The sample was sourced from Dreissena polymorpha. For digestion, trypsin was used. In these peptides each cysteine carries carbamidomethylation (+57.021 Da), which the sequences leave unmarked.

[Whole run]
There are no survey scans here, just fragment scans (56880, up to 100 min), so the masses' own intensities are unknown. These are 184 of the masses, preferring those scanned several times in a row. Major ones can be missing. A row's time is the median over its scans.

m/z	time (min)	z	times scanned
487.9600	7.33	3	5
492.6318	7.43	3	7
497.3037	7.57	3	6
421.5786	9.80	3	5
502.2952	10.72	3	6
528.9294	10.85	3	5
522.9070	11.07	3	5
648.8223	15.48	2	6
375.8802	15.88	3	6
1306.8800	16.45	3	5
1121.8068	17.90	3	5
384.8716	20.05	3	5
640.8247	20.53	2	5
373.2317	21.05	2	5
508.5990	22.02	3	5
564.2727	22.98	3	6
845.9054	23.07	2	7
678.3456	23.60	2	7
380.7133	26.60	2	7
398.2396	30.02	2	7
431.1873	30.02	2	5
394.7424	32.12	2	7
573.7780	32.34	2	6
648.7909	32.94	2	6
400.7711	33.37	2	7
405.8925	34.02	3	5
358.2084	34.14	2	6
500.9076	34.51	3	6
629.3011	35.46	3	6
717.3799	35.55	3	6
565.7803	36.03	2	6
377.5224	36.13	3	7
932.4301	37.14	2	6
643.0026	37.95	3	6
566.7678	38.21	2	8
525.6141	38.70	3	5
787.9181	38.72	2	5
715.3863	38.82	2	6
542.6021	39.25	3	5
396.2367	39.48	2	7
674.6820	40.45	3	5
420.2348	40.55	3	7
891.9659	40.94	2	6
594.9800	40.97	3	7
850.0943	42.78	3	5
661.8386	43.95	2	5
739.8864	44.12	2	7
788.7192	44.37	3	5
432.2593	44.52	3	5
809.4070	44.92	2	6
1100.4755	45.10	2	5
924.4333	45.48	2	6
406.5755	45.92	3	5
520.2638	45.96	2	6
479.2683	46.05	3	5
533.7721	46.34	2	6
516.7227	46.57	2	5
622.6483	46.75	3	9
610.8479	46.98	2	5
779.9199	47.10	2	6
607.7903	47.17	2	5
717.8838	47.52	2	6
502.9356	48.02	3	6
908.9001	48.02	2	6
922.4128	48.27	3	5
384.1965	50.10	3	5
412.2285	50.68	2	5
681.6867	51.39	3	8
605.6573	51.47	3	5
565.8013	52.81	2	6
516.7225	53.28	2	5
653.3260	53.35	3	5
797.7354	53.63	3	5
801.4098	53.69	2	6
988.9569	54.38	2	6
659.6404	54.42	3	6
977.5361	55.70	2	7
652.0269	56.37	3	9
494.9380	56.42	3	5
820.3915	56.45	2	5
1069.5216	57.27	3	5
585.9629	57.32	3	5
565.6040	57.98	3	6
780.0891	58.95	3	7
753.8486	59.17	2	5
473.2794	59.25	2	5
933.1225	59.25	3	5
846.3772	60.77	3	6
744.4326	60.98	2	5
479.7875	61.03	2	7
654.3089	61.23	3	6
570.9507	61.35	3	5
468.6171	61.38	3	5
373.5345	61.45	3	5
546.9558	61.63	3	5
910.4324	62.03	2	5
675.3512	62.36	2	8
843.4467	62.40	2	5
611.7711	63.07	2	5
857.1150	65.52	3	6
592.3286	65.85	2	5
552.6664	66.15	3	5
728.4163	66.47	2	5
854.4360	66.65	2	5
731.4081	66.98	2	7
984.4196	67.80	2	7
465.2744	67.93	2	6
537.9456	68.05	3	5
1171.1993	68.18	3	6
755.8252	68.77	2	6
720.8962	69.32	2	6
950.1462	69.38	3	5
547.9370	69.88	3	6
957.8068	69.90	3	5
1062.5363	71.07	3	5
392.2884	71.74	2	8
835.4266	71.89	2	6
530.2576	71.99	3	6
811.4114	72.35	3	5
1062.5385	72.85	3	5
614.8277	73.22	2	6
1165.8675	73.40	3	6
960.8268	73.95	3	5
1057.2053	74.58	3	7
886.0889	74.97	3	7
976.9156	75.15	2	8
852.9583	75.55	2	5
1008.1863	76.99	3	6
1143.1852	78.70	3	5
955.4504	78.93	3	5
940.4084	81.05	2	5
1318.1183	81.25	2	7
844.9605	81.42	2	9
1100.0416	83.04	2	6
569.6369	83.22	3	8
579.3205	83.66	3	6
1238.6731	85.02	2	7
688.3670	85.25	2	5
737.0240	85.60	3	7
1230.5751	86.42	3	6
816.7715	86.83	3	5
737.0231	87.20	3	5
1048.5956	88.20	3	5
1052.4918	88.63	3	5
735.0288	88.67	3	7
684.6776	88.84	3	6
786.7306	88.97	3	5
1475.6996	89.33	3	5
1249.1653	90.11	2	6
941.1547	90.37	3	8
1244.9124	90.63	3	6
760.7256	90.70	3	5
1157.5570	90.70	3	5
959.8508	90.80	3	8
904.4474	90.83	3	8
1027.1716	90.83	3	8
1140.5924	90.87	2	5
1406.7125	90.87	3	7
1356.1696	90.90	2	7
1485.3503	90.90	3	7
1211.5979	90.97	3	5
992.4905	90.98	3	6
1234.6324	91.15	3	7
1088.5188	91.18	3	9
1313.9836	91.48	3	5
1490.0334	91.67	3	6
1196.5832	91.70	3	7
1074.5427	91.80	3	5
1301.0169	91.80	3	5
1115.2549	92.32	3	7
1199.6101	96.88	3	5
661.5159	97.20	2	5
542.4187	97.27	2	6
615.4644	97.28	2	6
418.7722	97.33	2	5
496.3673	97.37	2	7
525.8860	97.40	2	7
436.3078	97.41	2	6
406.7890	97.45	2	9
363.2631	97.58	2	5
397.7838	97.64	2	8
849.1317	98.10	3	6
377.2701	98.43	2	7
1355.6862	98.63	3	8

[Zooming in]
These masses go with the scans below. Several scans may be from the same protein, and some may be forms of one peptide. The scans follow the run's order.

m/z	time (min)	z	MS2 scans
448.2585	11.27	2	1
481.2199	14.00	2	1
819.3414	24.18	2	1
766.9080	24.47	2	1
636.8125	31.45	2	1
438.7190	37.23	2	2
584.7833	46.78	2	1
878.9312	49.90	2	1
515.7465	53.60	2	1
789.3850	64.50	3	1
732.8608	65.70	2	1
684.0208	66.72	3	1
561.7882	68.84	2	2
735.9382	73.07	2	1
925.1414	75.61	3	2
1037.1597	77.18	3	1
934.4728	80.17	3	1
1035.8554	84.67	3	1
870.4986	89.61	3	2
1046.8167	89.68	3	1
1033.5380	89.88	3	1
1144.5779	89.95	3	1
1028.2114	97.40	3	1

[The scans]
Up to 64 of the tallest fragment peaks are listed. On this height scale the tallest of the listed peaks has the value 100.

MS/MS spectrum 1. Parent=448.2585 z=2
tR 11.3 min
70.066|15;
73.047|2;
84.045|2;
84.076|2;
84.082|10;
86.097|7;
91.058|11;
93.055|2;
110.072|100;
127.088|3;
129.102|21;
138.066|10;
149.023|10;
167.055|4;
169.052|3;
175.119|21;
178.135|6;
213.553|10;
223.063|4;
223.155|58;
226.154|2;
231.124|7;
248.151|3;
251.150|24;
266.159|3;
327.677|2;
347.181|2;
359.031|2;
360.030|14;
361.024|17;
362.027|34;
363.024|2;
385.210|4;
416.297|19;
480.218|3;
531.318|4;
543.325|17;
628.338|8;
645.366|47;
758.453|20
Annotation: 175.119 y(1) +R, 416.297 y(3) +KL, 531.318 y(4) +D, 645.366 y(5) +N, 758.453 y(6) +I, 251.150 b(2) +HI, 480.218 b(4) +ND, 628.338 y(5)-17, 347.181 b(3)-18, 223.155 a(2), 84.082 immonium K-17, 86.097 immonium L/I, 110.072 immonium H
Possible identities: {"HINDKLR": 0.99}
Source protein: Amine oxidase domain-containing protein (DPMN_036976, A0A9D4MCL2)

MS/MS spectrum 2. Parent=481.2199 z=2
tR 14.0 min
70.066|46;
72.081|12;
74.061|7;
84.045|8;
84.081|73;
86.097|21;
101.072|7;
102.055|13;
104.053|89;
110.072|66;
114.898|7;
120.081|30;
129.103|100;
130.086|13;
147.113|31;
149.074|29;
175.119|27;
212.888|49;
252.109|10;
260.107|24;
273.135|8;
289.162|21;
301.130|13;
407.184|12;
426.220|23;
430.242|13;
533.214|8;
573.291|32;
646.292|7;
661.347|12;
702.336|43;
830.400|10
Annotation: 175.119 y(1) +R, 289.162 y(2) +N, 426.220 y(3) +H, 573.291 y(4) +F, 702.336 y(5) +E, 830.400 y(6) +Q, 260.107 b(2) +MQ, 407.184 y(6)-17(2+), 252.109 int HN, 84.045 immonium E-18, 101.072 immonium Q, 102.055 immonium E, 104.053 immonium M, 110.072 immonium H, 120.081 immonium F
Possible identities: {"MQEFHNR": 0.99}
Source protein: Amine oxidase domain-containing protein (DPMN_036976, A0A9D4MCL2)

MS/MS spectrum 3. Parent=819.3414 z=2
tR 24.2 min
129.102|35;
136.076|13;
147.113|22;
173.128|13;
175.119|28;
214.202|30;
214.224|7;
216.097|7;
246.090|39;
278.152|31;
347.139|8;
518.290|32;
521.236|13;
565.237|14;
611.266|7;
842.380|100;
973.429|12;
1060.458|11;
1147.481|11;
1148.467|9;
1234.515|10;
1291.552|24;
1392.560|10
Annotation: 147.113 y(1) +K, 278.152 y(2) +M, 521.236 y(5) +AGD, 842.380 y(8) +PSH, 973.429 y(9) +M, 1060.458 y(10) +S, 1147.481 y(11) +S, 1234.515 y(12) +S, 1291.552 y(13) +G, 246.090 b(2) +MN, 347.139 b(3) +T, 129.102 y(1)-18, 565.237 y(11)-18(2+), 216.097 int NT
Possible identities: {"MNTGSSSMPSHAGDMK": 0.99}
Source protein: RRM domain-containing protein (DPMN_109978, A0A9D4KC28)

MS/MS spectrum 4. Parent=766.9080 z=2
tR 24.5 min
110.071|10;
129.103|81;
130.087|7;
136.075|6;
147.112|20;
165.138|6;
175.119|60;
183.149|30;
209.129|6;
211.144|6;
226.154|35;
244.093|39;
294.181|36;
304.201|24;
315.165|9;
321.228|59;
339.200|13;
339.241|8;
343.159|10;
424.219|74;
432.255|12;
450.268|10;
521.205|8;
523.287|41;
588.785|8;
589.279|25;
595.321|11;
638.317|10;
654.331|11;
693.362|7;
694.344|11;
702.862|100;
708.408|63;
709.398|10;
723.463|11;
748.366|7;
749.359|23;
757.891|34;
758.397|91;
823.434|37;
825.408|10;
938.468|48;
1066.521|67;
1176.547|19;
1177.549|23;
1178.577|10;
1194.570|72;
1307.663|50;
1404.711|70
Annotation: 175.119 y(1) +R, 432.255 y(3) +KE, 595.321 y(4) +Y, 708.408 y(5) +L, 823.434 y(6) +D, 938.468 y(7) +D, 1066.521 y(8) +Q, 1194.570 y(9) +Q, 1307.663 y(10) +L, 654.331 y(10)(2+), 1404.711 y(11) +P, 702.862 y(11)(2+), 226.154 b(2) +KP, 339.241 b(3) +L, 825.408 b(7), 1176.547 y(9)-18, 1177.549 y(9)-17, 588.785 y(9)-18(2+), 589.279 y(9)-17(2+), 694.344 y(11)-17(2+), 209.129 b(2)-17, 321.228 b(3)-18, 450.268 b(4)-17, 693.362 b(6)-17, 757.891 p-18(2+), 758.397 p-17(2+), 183.149 int PL-28, 211.144 int PL, 244.093 int QD, 136.075 immonium Y
Possible identities: {"KPLQQDDLYKER": 0.99}
Source protein: Amine oxidase domain-containing protein (DPMN_036976, A0A9D4MCL2)

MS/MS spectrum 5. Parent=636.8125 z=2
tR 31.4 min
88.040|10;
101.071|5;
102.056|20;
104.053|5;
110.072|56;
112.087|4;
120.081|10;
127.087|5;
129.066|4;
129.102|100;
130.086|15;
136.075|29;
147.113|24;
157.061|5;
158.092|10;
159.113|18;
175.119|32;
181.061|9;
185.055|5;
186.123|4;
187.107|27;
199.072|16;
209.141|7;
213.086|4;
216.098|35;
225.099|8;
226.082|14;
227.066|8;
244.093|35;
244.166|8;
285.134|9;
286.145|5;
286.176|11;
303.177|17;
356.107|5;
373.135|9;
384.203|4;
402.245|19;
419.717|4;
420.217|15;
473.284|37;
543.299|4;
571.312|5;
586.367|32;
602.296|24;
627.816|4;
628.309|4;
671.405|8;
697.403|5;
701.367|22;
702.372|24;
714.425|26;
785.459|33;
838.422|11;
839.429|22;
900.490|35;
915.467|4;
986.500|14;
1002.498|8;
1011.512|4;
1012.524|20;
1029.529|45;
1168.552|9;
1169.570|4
Annotation: 175.119 y(1) +R, 303.177 y(2) +Q, 402.245 y(3) +V, 473.284 y(4) +A, 586.367 y(5) +L, 714.425 y(6) +Q, 785.459 y(7) +A, 900.490 y(8) +D, 1029.529 y(9) +E, 244.093 b(2) +NE, 373.135 b(3) +E, 158.092 y(1)-17, 697.403 y(6)-17, 1011.512 y(9)-18, 226.082 b(2)-18, 227.066 b(2)-17, 356.107 b(3)-17, 216.098 a(2), 88.040 immonium D, 101.071 immonium Q, 102.056 immonium E, 112.087 immonium R-17
Possible identities: {"NEEDAQLAVQR": 0.99}
Source protein: RRM domain-containing protein (DPMN_109978, A0A9D4KC28)
Likely co-fragmented peptide: SVVFHVANGGAGR (2+, m/z 635.84): 187.107 b(2), 286.176 b(3), 602.296 y(7), 701.367 y(8), 838.422 y(9)

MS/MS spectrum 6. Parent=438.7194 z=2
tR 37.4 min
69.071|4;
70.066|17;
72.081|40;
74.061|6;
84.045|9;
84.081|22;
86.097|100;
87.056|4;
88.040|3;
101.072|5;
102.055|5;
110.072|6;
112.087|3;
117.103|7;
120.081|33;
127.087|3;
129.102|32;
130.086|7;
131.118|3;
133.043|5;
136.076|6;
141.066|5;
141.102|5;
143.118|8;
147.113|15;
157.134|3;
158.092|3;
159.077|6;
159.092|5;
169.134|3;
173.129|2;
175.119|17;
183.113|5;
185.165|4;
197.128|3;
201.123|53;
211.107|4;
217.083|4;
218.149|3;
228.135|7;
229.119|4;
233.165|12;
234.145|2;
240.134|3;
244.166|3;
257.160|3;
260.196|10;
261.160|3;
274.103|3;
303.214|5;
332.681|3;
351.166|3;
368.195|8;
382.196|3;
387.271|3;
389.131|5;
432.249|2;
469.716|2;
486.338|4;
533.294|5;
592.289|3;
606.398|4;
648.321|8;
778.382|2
Annotation: 147.113 y(1) +K, 260.196 y(2) +L, 432.249 y(4) +GD, 533.294 y(5) +T, 648.321 y(6) +D, 229.119 b(2) +DL, 129.102 y(1)-18, 130.086 y(1)-17, 211.107 b(2)-18, 88.040 a(1), 201.123 a(2), 274.103 int DTG, 389.131 int DTGD, 74.061 immonium T, 84.081 immonium K-17, 86.097 immonium L/I
Possible identities: {"DLDTGDLK": 0.65, "DLDEGSLK": 0.10}
The fragments do not clearly separate these candidates.
Source protein: Endonuclease/exonuclease/phosphatase family domain-containing protein 1 (DPMN_171602, A0A9D4DZF6), if the peptide is right

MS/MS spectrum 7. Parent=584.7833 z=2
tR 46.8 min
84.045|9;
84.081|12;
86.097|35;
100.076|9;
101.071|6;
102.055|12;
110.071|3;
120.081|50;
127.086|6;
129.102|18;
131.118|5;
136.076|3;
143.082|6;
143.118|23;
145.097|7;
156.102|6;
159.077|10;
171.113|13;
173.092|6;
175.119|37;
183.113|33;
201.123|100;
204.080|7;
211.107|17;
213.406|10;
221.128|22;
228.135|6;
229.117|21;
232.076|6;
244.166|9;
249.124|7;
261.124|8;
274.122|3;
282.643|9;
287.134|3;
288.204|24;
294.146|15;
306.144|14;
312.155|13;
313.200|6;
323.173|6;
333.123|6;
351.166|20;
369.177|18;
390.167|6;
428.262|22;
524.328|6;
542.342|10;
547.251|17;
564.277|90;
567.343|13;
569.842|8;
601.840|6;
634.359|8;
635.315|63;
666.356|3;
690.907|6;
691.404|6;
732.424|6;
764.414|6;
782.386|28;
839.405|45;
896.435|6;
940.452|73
Annotation: 175.119 y(1) +R, 564.277 y(4) +PYE, 635.315 y(5) +A, 782.386 y(6) +F, 839.405 y(7) +G, 940.452 y(8) +T, 229.117 b(2) +EV, 287.134 y(2)-17, 547.251 y(4)-17, 211.107 b(2)-18, 312.155 b(3)-18, 369.177 b(4)-18, 102.055 a(1), 201.123 a(2), 159.077 int TG, 261.124 int PY, 306.144 int TGF, 390.167 int PYE, 84.045 immonium E-18, 120.081 immonium F, 136.076 immonium Y
Possible identities: {"EVTGFAPYER": 0.99}
Source protein: Large ribosomal subunit protein eL36 (DPMN_048300, A0A9D4DAZ4)

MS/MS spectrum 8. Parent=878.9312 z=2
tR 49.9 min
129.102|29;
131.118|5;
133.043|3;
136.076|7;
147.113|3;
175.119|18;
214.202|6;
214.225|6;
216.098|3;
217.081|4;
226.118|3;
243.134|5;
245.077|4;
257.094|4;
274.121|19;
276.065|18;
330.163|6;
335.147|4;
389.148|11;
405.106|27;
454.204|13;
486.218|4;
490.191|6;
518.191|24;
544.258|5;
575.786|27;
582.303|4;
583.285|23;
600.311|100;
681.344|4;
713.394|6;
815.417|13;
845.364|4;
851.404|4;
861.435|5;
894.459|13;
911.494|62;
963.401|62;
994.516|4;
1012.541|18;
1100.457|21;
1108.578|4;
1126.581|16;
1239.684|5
Annotation: 147.113 y(1) +K, 600.311 y(5), 713.394 y(6) +L, 911.494 y(8) +PT, 1012.541 y(9) +T, 1126.581 y(10) +N, 274.121 b(2) +IC, 389.148 b(3) +D, 518.191 b(4) +E, 129.102 y(1)-18, 583.285 y(5)-17, 894.459 y(8)-17, 1108.578 y(10)-18, 216.098 int NT, 217.081 int DE-28, 243.134 int EL, 245.077 int DE, 276.065 int CD, 405.106 int CDE, 454.204 int PNNQ, 133.043 immonium C(cam)
Possible identities: {"ICDELNTPTLPNNQK": 0.99}
Source protein: Endonuclease/exonuclease/phosphatase family domain-containing protein 1 (DPMN_171602, A0A9D4DZF6)

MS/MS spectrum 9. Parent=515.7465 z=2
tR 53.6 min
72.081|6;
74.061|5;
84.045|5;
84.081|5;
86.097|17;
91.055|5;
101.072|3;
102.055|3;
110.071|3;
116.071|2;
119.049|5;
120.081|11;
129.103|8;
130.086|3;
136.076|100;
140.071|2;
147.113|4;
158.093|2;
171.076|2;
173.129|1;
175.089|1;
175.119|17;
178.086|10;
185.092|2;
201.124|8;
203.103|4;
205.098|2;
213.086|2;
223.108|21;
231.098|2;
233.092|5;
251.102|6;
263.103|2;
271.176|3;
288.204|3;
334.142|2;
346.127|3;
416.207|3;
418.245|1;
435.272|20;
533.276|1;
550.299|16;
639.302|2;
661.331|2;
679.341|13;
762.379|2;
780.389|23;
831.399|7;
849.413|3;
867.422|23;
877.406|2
Annotation: 175.119 y(1) +R, 288.204 y(2) +L, 435.272 y(3) +F, 550.299 y(4) +D, 679.341 y(5) +E, 780.389 y(6) +T, 867.422 y(7) +S, 251.102 b(2) +YS, 158.093 y(1)-17, 271.176 y(2)-17, 418.245 y(3)-17, 533.276 y(4)-17, 661.331 y(5)-18, 762.379 y(6)-18, 849.413 y(7)-18, 233.092 b(2)-18, 334.142 b(3)-18, 223.108 a(2), 203.103 int TE-28, 213.086 int TE-18, 231.098 int TE, 263.103 int DF, 346.127 int TED, 74.061 immonium T, 84.045 immonium E-18, 86.097 immonium L/I, 102.055 immonium E, 120.081 immonium F, 136.076 immonium Y
Possible identities: {"YSTEDFLR": 0.99}
Source protein: Amine oxidase domain-containing protein (DPMN_036976, A0A9D4MCL2)

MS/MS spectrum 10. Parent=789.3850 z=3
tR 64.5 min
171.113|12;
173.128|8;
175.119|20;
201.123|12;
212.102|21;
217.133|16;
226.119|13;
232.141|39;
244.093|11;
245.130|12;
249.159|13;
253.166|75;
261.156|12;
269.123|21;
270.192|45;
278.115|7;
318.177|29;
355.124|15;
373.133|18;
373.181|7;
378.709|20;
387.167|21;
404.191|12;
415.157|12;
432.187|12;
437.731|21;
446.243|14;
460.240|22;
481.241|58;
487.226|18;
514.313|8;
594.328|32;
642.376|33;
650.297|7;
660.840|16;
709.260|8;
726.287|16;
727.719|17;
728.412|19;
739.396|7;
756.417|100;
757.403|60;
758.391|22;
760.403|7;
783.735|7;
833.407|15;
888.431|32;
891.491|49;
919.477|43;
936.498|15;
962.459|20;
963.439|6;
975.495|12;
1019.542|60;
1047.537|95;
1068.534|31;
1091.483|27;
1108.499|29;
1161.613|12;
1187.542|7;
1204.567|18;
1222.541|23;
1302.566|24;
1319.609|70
Annotation: 261.156 y(2) +NK, 318.177 y(3) +G, 481.241 y(4) +Y, 594.328 y(5) +L, 888.431 y(7) +MY, 1108.499 y(9) +GY, 1222.541 y(10) +N, 1319.609 y(11) +P, 270.192 b(2) +LR, 514.313 b(4) +PF, 642.376 b(5) +Q, 756.417 b(6) +N, 378.709 b(6)(2+), 919.477 b(7) +Y, 460.240 b(7)(2+), 1047.537 b(8) +Q, 1091.483 y(9)-17, 1302.566 y(11)-17, 253.166 b(2)-17, 175.119 b(3)-18(2+), 739.396 b(6)-17, 1019.542 a(8), 212.102 int PN, 217.133 int PF-28, 226.119 int QP, 245.130 int PF, 269.123 int PNG, 278.115 int NY, 432.187 int PNGY, 487.226 int PFQN, 650.297 int PFQNY, 726.287 int PNGYMY
Possible identities: {"LRPFQNYQPNGYMYLYGNK": 0.99}
Source protein: Amine oxidase domain-containing protein (DPMN_036976, A0A9D4MCL2)

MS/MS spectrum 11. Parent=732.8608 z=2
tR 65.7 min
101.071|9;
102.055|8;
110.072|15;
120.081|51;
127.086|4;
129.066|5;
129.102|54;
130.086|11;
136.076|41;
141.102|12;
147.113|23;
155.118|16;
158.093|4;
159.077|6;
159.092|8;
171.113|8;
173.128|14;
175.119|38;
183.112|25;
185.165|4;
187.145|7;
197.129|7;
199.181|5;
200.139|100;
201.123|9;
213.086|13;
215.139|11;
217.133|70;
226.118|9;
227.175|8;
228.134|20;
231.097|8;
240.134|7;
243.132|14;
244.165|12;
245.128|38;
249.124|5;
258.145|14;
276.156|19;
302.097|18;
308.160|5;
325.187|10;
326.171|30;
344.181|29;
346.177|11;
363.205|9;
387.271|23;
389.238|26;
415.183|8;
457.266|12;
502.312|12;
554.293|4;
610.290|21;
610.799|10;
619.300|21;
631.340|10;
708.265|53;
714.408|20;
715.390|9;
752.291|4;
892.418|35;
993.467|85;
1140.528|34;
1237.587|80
Annotation: 175.119 y(1) +R, 387.271 y(3) +VI, 631.340 y(5) +ED, 892.418 y(7) +CT, 993.467 y(8) +T, 1140.528 y(9) +F, 1237.587 y(10) +P, 619.300 y(10)(2+), 228.134 b(2) +NL, 325.187 b(3) +P, 158.093 y(1)-17, 610.290 y(10)-18(2+), 308.160 b(3)-17, 200.139 a(2), 213.086 int TE-18, 217.133 int PF-28, 231.097 int TE, 245.128 int PF, 249.124 int FT, 346.177 int PFT, 102.055 immonium E, 120.081 immonium F
Possible identities: {"NLPFTCTEDVIR": 0.99}
Source protein: RRM domain-containing protein (DPMN_011217, A0A9D4N3M8)

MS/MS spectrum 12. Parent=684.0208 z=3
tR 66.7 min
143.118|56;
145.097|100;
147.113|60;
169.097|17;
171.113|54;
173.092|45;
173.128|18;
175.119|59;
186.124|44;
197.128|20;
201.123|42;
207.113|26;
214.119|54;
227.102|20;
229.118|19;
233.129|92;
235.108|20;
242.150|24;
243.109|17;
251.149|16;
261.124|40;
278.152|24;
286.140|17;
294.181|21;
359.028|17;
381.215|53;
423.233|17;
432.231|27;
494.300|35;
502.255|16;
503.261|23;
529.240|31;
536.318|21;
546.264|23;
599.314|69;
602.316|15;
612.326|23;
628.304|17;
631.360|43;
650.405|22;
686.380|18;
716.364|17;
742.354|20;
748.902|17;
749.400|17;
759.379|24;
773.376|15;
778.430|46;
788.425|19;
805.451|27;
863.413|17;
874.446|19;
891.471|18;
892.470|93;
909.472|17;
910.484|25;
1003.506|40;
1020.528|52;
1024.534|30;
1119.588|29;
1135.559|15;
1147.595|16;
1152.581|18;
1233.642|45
Annotation: 147.113 y(1) +K, 773.376 y(14)(2+), 171.113 b(2) +GL, 242.150 b(3) +A, 143.118 a(2)
Possible identities: {"GLAYVEFADEHSASQALLK with an M+1 precursor": 0.30}
Source protein: RRM domain-containing protein (DPMN_011217, A0A9D4N3M8), if the peptide is right

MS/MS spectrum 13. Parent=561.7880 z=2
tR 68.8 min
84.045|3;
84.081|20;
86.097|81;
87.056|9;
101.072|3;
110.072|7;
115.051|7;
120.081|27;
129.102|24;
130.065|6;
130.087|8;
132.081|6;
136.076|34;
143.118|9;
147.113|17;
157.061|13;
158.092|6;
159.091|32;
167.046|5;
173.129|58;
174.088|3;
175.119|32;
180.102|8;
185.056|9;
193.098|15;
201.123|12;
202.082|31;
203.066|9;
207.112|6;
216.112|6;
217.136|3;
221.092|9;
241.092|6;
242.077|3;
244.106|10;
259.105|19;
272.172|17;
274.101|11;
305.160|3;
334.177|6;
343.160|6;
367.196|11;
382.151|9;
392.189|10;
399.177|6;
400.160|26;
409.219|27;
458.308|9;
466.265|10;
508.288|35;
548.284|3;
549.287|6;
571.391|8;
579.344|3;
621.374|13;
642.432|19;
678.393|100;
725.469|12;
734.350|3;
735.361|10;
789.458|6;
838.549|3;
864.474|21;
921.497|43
Annotation: 175.119 y(1) +R, 409.219 y(3) +SF, 508.288 y(4) +V, 621.374 y(5) +L, 678.393 y(6) +G, 864.474 y(7) +W, 921.497 y(8) +G, 202.082 b(2) +SN, 259.105 b(3) +G, 158.092 y(1)-17, 305.160 y(2)-17, 392.189 y(3)-17, 185.056 b(2)-17, 241.092 b(3)-18, 242.077 b(3)-17, 174.088 a(2), 216.112 int GW-28, 244.106 int GW, 334.177 int VSF, 86.097 immonium L/I, 87.056 immonium N, 120.081 immonium F, 159.091 immonium W
Possible identities: {"SNGWGLVSFR": 0.99}
Source protein: RRM domain-containing protein (DPMN_109978, A0A9D4KC28)

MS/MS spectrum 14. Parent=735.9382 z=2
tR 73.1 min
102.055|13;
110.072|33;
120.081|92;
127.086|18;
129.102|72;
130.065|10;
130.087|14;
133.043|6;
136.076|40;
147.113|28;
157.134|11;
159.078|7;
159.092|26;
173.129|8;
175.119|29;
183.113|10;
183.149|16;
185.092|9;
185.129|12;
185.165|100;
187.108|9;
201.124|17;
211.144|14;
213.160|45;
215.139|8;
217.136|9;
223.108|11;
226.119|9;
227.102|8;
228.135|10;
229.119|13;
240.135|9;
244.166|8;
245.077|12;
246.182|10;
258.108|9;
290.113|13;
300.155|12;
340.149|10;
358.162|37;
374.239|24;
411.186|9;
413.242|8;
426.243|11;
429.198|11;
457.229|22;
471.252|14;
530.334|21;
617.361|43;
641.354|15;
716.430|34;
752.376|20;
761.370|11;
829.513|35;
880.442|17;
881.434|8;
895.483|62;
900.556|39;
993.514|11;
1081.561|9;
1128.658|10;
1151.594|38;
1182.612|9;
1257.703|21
Annotation: 147.113 y(1) +K, 246.182 y(2) +V, 374.239 y(4) +GA, 530.334 y(6) +GV, 617.361 y(7) +S, 716.430 y(8) +V, 829.513 y(9) +L, 900.556 y(10) +A, 1128.658 y(12) +DL, 1257.703 y(13) +E, 213.160 b(2) +VI, 457.229 b(4) +ED, 641.354 b(6) +LA, 129.102 y(1)-18, 130.087 y(1)-17, 185.165 a(2), 228.135 int VGA, 300.155 int DLA, 340.149 int IED-18, 358.162 int IED, 413.242 int DLAL, 429.198 int EDLA, 102.055 immonium E
Possible identities: {"VIEDLALVSGVGAVK with an M+1 precursor": 0.99}
Source protein: Endonuclease/exonuclease/phosphatase family domain-containing protein 1 (DPMN_171602, A0A9D4DZF6)

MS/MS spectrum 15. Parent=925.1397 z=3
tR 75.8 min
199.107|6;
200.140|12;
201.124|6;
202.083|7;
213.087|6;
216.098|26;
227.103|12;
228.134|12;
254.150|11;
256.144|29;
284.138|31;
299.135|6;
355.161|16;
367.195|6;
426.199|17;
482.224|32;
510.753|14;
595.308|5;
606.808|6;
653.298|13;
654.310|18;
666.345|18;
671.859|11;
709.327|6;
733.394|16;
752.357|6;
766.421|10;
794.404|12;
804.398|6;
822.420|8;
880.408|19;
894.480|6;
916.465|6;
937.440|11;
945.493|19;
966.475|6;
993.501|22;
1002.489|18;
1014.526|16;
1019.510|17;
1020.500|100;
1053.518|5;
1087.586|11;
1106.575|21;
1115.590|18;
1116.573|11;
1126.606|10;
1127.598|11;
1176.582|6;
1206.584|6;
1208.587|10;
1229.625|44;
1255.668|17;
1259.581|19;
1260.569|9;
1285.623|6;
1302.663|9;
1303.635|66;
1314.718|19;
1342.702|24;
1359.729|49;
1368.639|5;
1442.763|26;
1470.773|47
Annotation: 367.195 y(3) +GYK, 482.224 y(4) +N(+0.98), 595.308 y(5) +I, 666.345 y(6) +A, 794.404 y(7) +Q, 1020.500 y(9) +PE, 510.753 y(9)(2+), 1206.584 y(10) +W, 1303.635 y(11) +P, 216.098 b(2) +SQ, 733.394 b(6), 1002.489 b(9) +PDG, 1115.590 b(10) +L, 1229.625 b(11) +N, 1342.702 b(12) +L, 671.859 b(12)(2+), 1470.773 b(13) +Q, 1285.623 y(11)-18, 299.135 b(3)-18, 606.808 b(11)-17(2+), 1087.586 a(10), 1314.718 a(12), 199.107 int PE-28, 200.140 int LN-28, 213.087 int PD, 227.103 int PE, 228.134 int LN, 256.144 int PW-28, 284.138 int PW, 355.161 int PEQ, 426.199 int PEQA, 654.310 int PEQAIN(+0.98), 709.327 int PWPEQA
Possible identities: {"SQTFIRPDGLNLQPWPEQAIN(+0.98)GYK": 0.99}
Source protein: Amine oxidase domain-containing protein (DPMN_036976, A0A9D4MCL2)

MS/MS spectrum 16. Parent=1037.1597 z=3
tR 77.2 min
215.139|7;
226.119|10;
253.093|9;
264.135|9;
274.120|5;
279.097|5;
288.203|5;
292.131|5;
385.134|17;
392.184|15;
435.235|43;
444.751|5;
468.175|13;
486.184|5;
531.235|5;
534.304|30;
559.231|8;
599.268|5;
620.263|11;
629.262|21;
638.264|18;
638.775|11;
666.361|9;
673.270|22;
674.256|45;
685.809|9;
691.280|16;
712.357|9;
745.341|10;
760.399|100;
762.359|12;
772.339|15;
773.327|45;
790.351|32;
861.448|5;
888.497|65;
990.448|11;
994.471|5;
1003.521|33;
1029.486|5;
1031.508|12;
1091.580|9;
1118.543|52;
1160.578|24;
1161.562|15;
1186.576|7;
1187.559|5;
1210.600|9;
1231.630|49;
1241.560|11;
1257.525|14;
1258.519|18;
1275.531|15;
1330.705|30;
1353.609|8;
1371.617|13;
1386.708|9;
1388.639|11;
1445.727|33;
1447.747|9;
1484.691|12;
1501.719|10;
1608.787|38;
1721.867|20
Annotation: 435.235 y(3) +PYR, 534.304 y(4) +V, 760.399 y(6) +PE, 888.497 y(7) +K, 444.751 y(7)(2+), 1003.521 y(8) +D, 1118.543 y(9) +D, 1231.630 y(10) +I, 1330.705 y(11) +V, 1445.727 y(12) +D, 1608.787 y(13) +Y, 1721.867 y(14) +L, 861.448 y(14)(2+), 1160.578 y(20)(2+), 292.131 b(2) +QY, 691.280 b(5) +FHD, 790.351 b(6) +V, 1275.531 b(11), 638.264 b(11)(2+), 1388.639 b(12) +I, 1501.719 b(13) +L, 274.120 b(2)-18, 559.231 b(4)-17, 673.270 b(5)-18, 674.256 b(5)-17, 772.339 b(6)-18, 773.327 b(6)-17, 1257.525 b(11)-18, 1258.519 b(11)-17, 629.262 b(11)-18(2+), 685.809 b(12)-18(2+), 1484.691 b(13)-17, 264.135 a(2), 762.359 a(6), 1031.508 p-17(3+), 215.139 int TI, 253.093 int HD, 279.097 int YD, 385.134 int PDGD, 392.184 int LYD, 486.184 int PDGDT, 599.268 int PDGDTI
Possible identities: {"QYFHDVPDGDTILYDVIDDKPEVPYR": 0.90}
Source protein: Sulfotransferase domain-containing protein (DPMN_031706, A0A9D4M3L8)

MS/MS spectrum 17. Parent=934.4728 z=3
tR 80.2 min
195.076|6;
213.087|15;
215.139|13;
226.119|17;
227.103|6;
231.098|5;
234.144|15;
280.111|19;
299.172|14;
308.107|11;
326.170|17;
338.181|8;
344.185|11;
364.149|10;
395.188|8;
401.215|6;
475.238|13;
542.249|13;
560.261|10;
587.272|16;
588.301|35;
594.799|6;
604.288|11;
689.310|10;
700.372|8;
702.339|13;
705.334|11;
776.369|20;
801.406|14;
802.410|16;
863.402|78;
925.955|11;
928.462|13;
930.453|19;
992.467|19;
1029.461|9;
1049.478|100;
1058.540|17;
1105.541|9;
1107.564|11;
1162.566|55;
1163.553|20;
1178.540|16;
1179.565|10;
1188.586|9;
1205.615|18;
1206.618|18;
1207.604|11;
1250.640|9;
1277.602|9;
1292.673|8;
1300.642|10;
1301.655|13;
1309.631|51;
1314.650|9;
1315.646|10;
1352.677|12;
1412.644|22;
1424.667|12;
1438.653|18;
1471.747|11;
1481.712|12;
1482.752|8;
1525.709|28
Annotation: 234.144 y(2) +SK, 588.301 y(5) +PQE, 702.339 y(6) +N, 801.406 y(7) +V, 401.215 y(7)(2+), 930.453 y(8) +E, 1058.540 y(9) +K, 1205.615 y(10) +F, 1352.677 y(11) +F, 1481.712 y(12) +E, 1107.564 y(18)(2+), 587.272 b(6), 700.372 b(7) +L, 992.467 b(9) +YE, 1105.541 b(10) +I, 1206.618 b(11) +T, 1188.586 b(11)-18, 594.799 b(11)-18(2+), 1301.655 b(12)-18, 928.462 p-17(3+), 802.410 y(7) M+1
Possible identities: {"GGTNKELYEITIEFFKEVNPQESK with an M+1 precursor": 0.99}
Source protein: CS domain-containing protein (DPMN_059632, A0A9D4HGT2)

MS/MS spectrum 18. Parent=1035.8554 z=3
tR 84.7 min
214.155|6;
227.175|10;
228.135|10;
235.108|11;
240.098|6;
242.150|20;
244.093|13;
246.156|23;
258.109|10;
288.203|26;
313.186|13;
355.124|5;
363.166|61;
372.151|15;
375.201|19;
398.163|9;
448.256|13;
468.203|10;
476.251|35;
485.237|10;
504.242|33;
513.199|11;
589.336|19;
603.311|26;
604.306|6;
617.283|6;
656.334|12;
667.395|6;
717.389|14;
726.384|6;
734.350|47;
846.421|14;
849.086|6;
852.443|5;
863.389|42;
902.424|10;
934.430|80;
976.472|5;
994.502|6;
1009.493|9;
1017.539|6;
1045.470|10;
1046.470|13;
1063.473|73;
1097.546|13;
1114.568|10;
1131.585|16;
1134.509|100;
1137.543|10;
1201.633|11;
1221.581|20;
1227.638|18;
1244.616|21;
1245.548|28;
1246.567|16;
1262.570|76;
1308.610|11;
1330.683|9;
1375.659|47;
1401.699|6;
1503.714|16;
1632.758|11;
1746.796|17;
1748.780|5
Annotation: 288.203 y(2) +LR, 1009.493 y(8), 1221.581 y(10) +PD, 1308.610 y(11) +S, 1097.546 y(19)(2+)
Possible identities: {"TALPGENDIILLGDFNLSPDTKDFDDLR with an M+1 precursor": 0.55}
Source protein: Endonuclease/exonuclease/phosphatase family domain-containing protein 1 (DPMN_171602, A0A9D4DZF6), if the peptide is right

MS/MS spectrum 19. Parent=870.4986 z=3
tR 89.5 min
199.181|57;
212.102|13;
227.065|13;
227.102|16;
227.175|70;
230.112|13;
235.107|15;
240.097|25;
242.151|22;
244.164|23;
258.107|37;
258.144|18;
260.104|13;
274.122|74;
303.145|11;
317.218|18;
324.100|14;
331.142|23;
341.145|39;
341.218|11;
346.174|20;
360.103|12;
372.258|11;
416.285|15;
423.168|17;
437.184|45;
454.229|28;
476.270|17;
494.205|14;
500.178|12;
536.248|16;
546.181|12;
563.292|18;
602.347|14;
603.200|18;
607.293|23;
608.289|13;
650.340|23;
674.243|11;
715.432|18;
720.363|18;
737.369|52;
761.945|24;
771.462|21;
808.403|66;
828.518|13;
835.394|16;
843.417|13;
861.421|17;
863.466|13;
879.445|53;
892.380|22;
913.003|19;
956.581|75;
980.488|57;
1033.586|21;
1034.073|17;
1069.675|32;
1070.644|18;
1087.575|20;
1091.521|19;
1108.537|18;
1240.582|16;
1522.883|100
Annotation: 244.164 y(2) +PK, 372.258 y(3) +K, 602.347 y(5) +ET, 715.432 y(6) +L, 828.518 y(7) +L, 956.581 y(9) +GA, 1069.675 y(10) +I, 1522.883 y(14), 761.945 y(14)(2+), 227.175 b(2) +LL, 1087.575 b(11), 199.181 a(2), 242.151 int IGA, 331.142 int GLC, 341.145 int PEN, 341.218 int NLI, 454.229 int IPEN
Possible identities: {"LLVGGFGLCGIPENLIGALLETKPK": 0.90}
Source protein: Uncharacterized protein (DPMN_181711, A0A9D4DCV2)
Likely co-fragmented peptide: LCYVALDFEQEMQTAASSSSLEK (3+, m/z 869.74): 274.122 b(2), 437.184 b(3), 476.270 y(4), 607.293 b(5), 737.369 y(7), 808.403 y(8), 879.445 y(9), 980.488 y(10)

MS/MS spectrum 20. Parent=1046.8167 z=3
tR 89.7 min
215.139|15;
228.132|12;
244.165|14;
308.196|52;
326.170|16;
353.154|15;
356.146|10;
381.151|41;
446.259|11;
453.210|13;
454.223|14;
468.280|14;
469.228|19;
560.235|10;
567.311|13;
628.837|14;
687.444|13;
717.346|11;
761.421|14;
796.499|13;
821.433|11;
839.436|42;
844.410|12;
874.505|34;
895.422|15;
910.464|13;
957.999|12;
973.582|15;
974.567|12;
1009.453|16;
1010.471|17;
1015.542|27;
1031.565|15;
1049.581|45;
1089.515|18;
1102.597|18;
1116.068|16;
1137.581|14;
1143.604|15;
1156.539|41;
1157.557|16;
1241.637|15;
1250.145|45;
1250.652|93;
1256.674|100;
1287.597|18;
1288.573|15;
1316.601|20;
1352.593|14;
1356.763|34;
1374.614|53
Annotation: 453.210 y(3) +YDR, 895.422 y(7), 1156.539 y(9) +FN, 1287.597 y(10) +M, 1374.614 y(11) +S, 1352.593 b(13)
Possible identities: {"GMGTVTFETPMEAVQAISMFNNQSLYDR with an M+1 precursor": 0.85, "GMGTVTFETPMEAVQ(+0.98)AISMFNNQSLYDR": 0.05}
The 1 Da shift has two readings: isotope or deamidation.
Source protein: RRM domain-containing protein (DPMN_109978, A0A9D4KC28)

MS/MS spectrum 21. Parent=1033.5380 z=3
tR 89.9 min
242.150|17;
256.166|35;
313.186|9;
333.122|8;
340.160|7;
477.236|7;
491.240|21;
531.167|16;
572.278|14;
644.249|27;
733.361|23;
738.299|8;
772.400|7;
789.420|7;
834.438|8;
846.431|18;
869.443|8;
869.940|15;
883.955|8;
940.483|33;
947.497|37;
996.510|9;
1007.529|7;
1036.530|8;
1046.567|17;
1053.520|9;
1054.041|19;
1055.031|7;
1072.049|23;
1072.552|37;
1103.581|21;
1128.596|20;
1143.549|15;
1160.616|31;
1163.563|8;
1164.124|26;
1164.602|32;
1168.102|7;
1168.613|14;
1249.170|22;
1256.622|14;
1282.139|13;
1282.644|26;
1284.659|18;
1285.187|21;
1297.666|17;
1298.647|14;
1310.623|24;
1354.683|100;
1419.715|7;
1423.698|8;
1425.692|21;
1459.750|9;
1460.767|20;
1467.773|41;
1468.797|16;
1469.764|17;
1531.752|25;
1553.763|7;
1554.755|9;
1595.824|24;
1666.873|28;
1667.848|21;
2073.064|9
Annotation: 491.240 y(4), 733.361 y(6) +LE, 947.497 y(8) +TI, 1046.567 y(9) +V, 1160.616 y(10) +N, 1297.666 y(11) +H, 1354.683 y(12) +G, 1467.773 y(13) +I, 1595.824 y(14) +Q, 1666.873 y(15) +A, 1036.530 y(18)(2+) +YEL, 1072.049 y(19)(2+) +A, 1128.596 y(20)(2+) +I, 1164.124 y(21)(2+) +A, 1249.170 y(23)(2+) +GL, 256.166 b(3) +VVG, 772.400 b(9), 789.420 y(14)-18(2+), 242.150 int QI, 313.186 int LAQ, 333.122 int GAGM(+15.99), 477.236 int IAYE, 1072.552 y(19)(2+) M+1
Possible identities: {"VVGAGM(+15.99)AGLAIAYELAQIGHNVTILEMQGR": 0.99}
Source protein: Amine oxidase domain-containing protein (DPMN_036976, A0A9D4MCL2)

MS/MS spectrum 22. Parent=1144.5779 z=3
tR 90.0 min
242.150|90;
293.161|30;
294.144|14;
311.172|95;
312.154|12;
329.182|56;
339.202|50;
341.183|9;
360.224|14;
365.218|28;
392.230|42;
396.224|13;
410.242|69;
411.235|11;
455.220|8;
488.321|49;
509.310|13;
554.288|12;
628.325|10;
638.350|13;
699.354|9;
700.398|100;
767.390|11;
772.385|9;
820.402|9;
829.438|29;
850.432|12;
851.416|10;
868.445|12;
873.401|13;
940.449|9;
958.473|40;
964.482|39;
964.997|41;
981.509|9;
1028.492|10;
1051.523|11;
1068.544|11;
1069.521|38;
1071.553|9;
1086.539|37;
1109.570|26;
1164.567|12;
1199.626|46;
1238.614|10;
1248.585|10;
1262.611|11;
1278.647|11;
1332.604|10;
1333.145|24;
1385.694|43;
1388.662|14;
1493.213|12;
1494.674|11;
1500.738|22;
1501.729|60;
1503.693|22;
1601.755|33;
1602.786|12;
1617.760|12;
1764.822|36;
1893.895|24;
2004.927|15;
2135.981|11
Annotation: 360.224 y(3) +NVK, 488.321 y(4) +K, 700.398 y(6) +PD, 829.438 y(7) +E, 958.473 y(8) +E, 1086.539 y(9) +Q, 1199.626 y(10) +L, 1385.694 y(11) +W, 1500.738 y(12) +D, 1601.755 y(13) +T, 1764.822 y(14) +Y, 1893.895 y(15) +E, 1501.729 y(25)(2+), 242.150 b(2) +QL, 329.182 b(3) +S, 1068.544 y(9)-18, 1069.521 y(9)-17, 2004.927 y(16)-17, 1493.213 y(25)-17(2+), 311.172 b(3)-18, 312.154 b(3)-17, 410.242 b(4)-18, 1278.647 b(12)-17, 339.202 int PLQ, 341.183 int PDK, 396.224 int PLQG, 509.310 int PLQGL, 638.350 int PLQGLE
Possible identities: {"QLSVPLQGLEETLQEYTDWLQEEPDKNVK with an M+2 precursor": 0.98}
Source protein: RRM domain-containing protein (DPMN_011217, A0A9D4N3M8)

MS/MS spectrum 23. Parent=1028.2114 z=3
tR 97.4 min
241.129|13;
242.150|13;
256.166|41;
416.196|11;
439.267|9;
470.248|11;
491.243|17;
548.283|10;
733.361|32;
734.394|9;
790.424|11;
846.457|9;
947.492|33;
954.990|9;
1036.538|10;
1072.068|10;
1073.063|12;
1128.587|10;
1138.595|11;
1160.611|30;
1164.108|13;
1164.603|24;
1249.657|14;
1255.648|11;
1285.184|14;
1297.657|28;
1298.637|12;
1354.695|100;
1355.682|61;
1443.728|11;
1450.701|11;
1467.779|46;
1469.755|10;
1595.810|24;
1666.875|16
Relative to scan 21, the neutral mass is about 15.98 Da lighter. Recurring here: scan 21's y(12), y(13), y(14), y(15), y(18)(2+), y(19)(2+), y(20)(2+) and y(21)(2+).
Annotation: 491.243 y(4), 733.361 y(6) +LE, 846.457 y(7) +I, 947.492 y(8) +T, 1160.611 y(10) +NV, 1297.657 y(11) +H, 1354.695 y(12) +G, 1467.779 y(13) +I, 734.394 y(13)(2+), 1595.810 y(14) +Q, 1666.875 y(15) +A, 954.990 y(17)(2+) +EL, 1036.538 y(18)(2+) +Y, 1072.068 y(19)(2+) +A, 1128.587 y(20)(2+) +I, 1164.108 y(21)(2+) +A, 256.166 b(3) +VVG, 1469.755 b(16)-18, 242.150 int QI, 1164.603 y(21)(2+) M+1
Possible identities: {"VVGAGMAGLAIAYELAQIGHNVTILEMQGR": 0.99}
Source protein: Amine oxidase domain-containing protein (DPMN_036976, A0A9D4MCL2)

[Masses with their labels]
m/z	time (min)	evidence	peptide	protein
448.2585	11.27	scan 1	HINDKLR	Amine oxidase domain-containing protein (A0A9D4MCL2)
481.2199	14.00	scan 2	MQEFHNR	Amine oxidase domain-containing protein (A0A9D4MCL2)
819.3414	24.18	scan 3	MNTGSSSMPSHAGDMK	RRM domain-containing protein (A0A9D4KC28)
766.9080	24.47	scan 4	KPLQQDDLYKER	Amine oxidase domain-containing protein (A0A9D4MCL2)
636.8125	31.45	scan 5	NEEDAQLAVQR	RRM domain-containing protein (A0A9D4KC28)
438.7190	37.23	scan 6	DLDTGDLK (uncertain)	Endonuclease/exonuclease/phosphatase family domain-containing protein 1 (A0A9D4DZF6), if the peptide is right
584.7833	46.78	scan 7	EVTGFAPYER	Large ribosomal subunit protein eL36 (A0A9D4DAZ4)
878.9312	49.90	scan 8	ICDELNTPTLPNNQK	Endonuclease/exonuclease/phosphatase family domain-containing protein 1 (A0A9D4DZF6)
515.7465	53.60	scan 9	YSTEDFLR	Amine oxidase domain-containing protein (A0A9D4MCL2)
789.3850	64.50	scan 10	LRPFQNYQPNGYMYLYGNK	Amine oxidase domain-containing protein (A0A9D4MCL2)
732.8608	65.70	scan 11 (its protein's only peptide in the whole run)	NLPFTCTEDVIR	RRM domain-containing protein (A0A9D4N3M8) (rests on one peptide)
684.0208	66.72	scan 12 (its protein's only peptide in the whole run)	GLAYVEFADEHSASQALLK with an M+1 precursor (only a guess)	RRM domain-containing protein (A0A9D4N3M8), if the peptide is right (rests on one peptide)
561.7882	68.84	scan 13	SNGWGLVSFR	RRM domain-containing protein (A0A9D4KC28)
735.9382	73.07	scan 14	VIEDLALVSGVGAVK with an M+1 precursor	Endonuclease/exonuclease/phosphatase family domain-containing protein 1 (A0A9D4DZF6)
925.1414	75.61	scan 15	SQTFIRPDGLNLQPWPEQAIN(+0.98)GYK	Amine oxidase domain-containing protein (A0A9D4MCL2)
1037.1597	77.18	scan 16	QYFHDVPDGDTILYDVIDDKPEVPYR	Sulfotransferase domain-containing protein (A0A9D4M3L8)
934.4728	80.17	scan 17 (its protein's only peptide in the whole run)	GGTNKELYEITIEFFKEVNPQESK with an M+1 precursor	CS domain-containing protein (A0A9D4HGT2) (rests on one peptide)
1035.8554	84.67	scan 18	TALPGENDIILLGDFNLSPDTKDFDDLR with an M+1 precursor (uncertain)	Endonuclease/exonuclease/phosphatase family domain-containing protein 1 (A0A9D4DZF6), if the peptide is right
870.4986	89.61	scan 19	LLVGGFGLCGIPENLIGALLETKPK	Uncharacterized protein (A0A9D4DCV2)
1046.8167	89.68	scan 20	GMGTVTFETPMEAVQAISMFNNQSLYDR with an M+1 precursor	RRM domain-containing protein (A0A9D4KC28)
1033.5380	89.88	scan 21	VVGAGM(+15.99)AGLAIAYELAQIGHNVTILEMQGR	Amine oxidase domain-containing protein (A0A9D4MCL2)
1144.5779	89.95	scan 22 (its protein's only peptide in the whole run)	QLSVPLQGLEETLQEYTDWLQEEPDKNVK with an M+2 precursor	RRM domain-containing protein (A0A9D4N3M8) (rests on one peptide)
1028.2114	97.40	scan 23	VVGAGMAGLAIAYELAQIGHNVTILEMQGR	Amine oxidase domain-containing protein (A0A9D4MCL2)

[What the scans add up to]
- Scans 1, 2, 4, 9, 10, 15, 21 and 23: 7 peptides of Amine oxidase domain-containing protein (DPMN_036976, A0A9D4MCL2). These scans cover residues 40-51, 91-120, 162-180, 183-189, 252-283 and 356-362 of its 584 residues.
- Scans 3, 5, 13 and 20: 4 peptides of RRM domain-containing protein (DPMN_109978, A0A9D4KC28). These scans cover residues 167-194, 379-394 and 439-459 of its 476 residues.
- Scans 8 and 14: 2 peptides of Endonuclease/exonuclease/phosphatase family domain-containing protein 1 (DPMN_171602, A0A9D4DZF6). These scans cover residues 89-103 and 337-351 of its 583 residues. Scans 6 and 18 may belong here too.
- Scans 11 and 22: 2 peptides of RRM domain-containing protein (DPMN_011217, A0A9D4N3M8). These scans cover residues 224-252 and 818-829 of its 975 residues. Scan 12 may belong here too.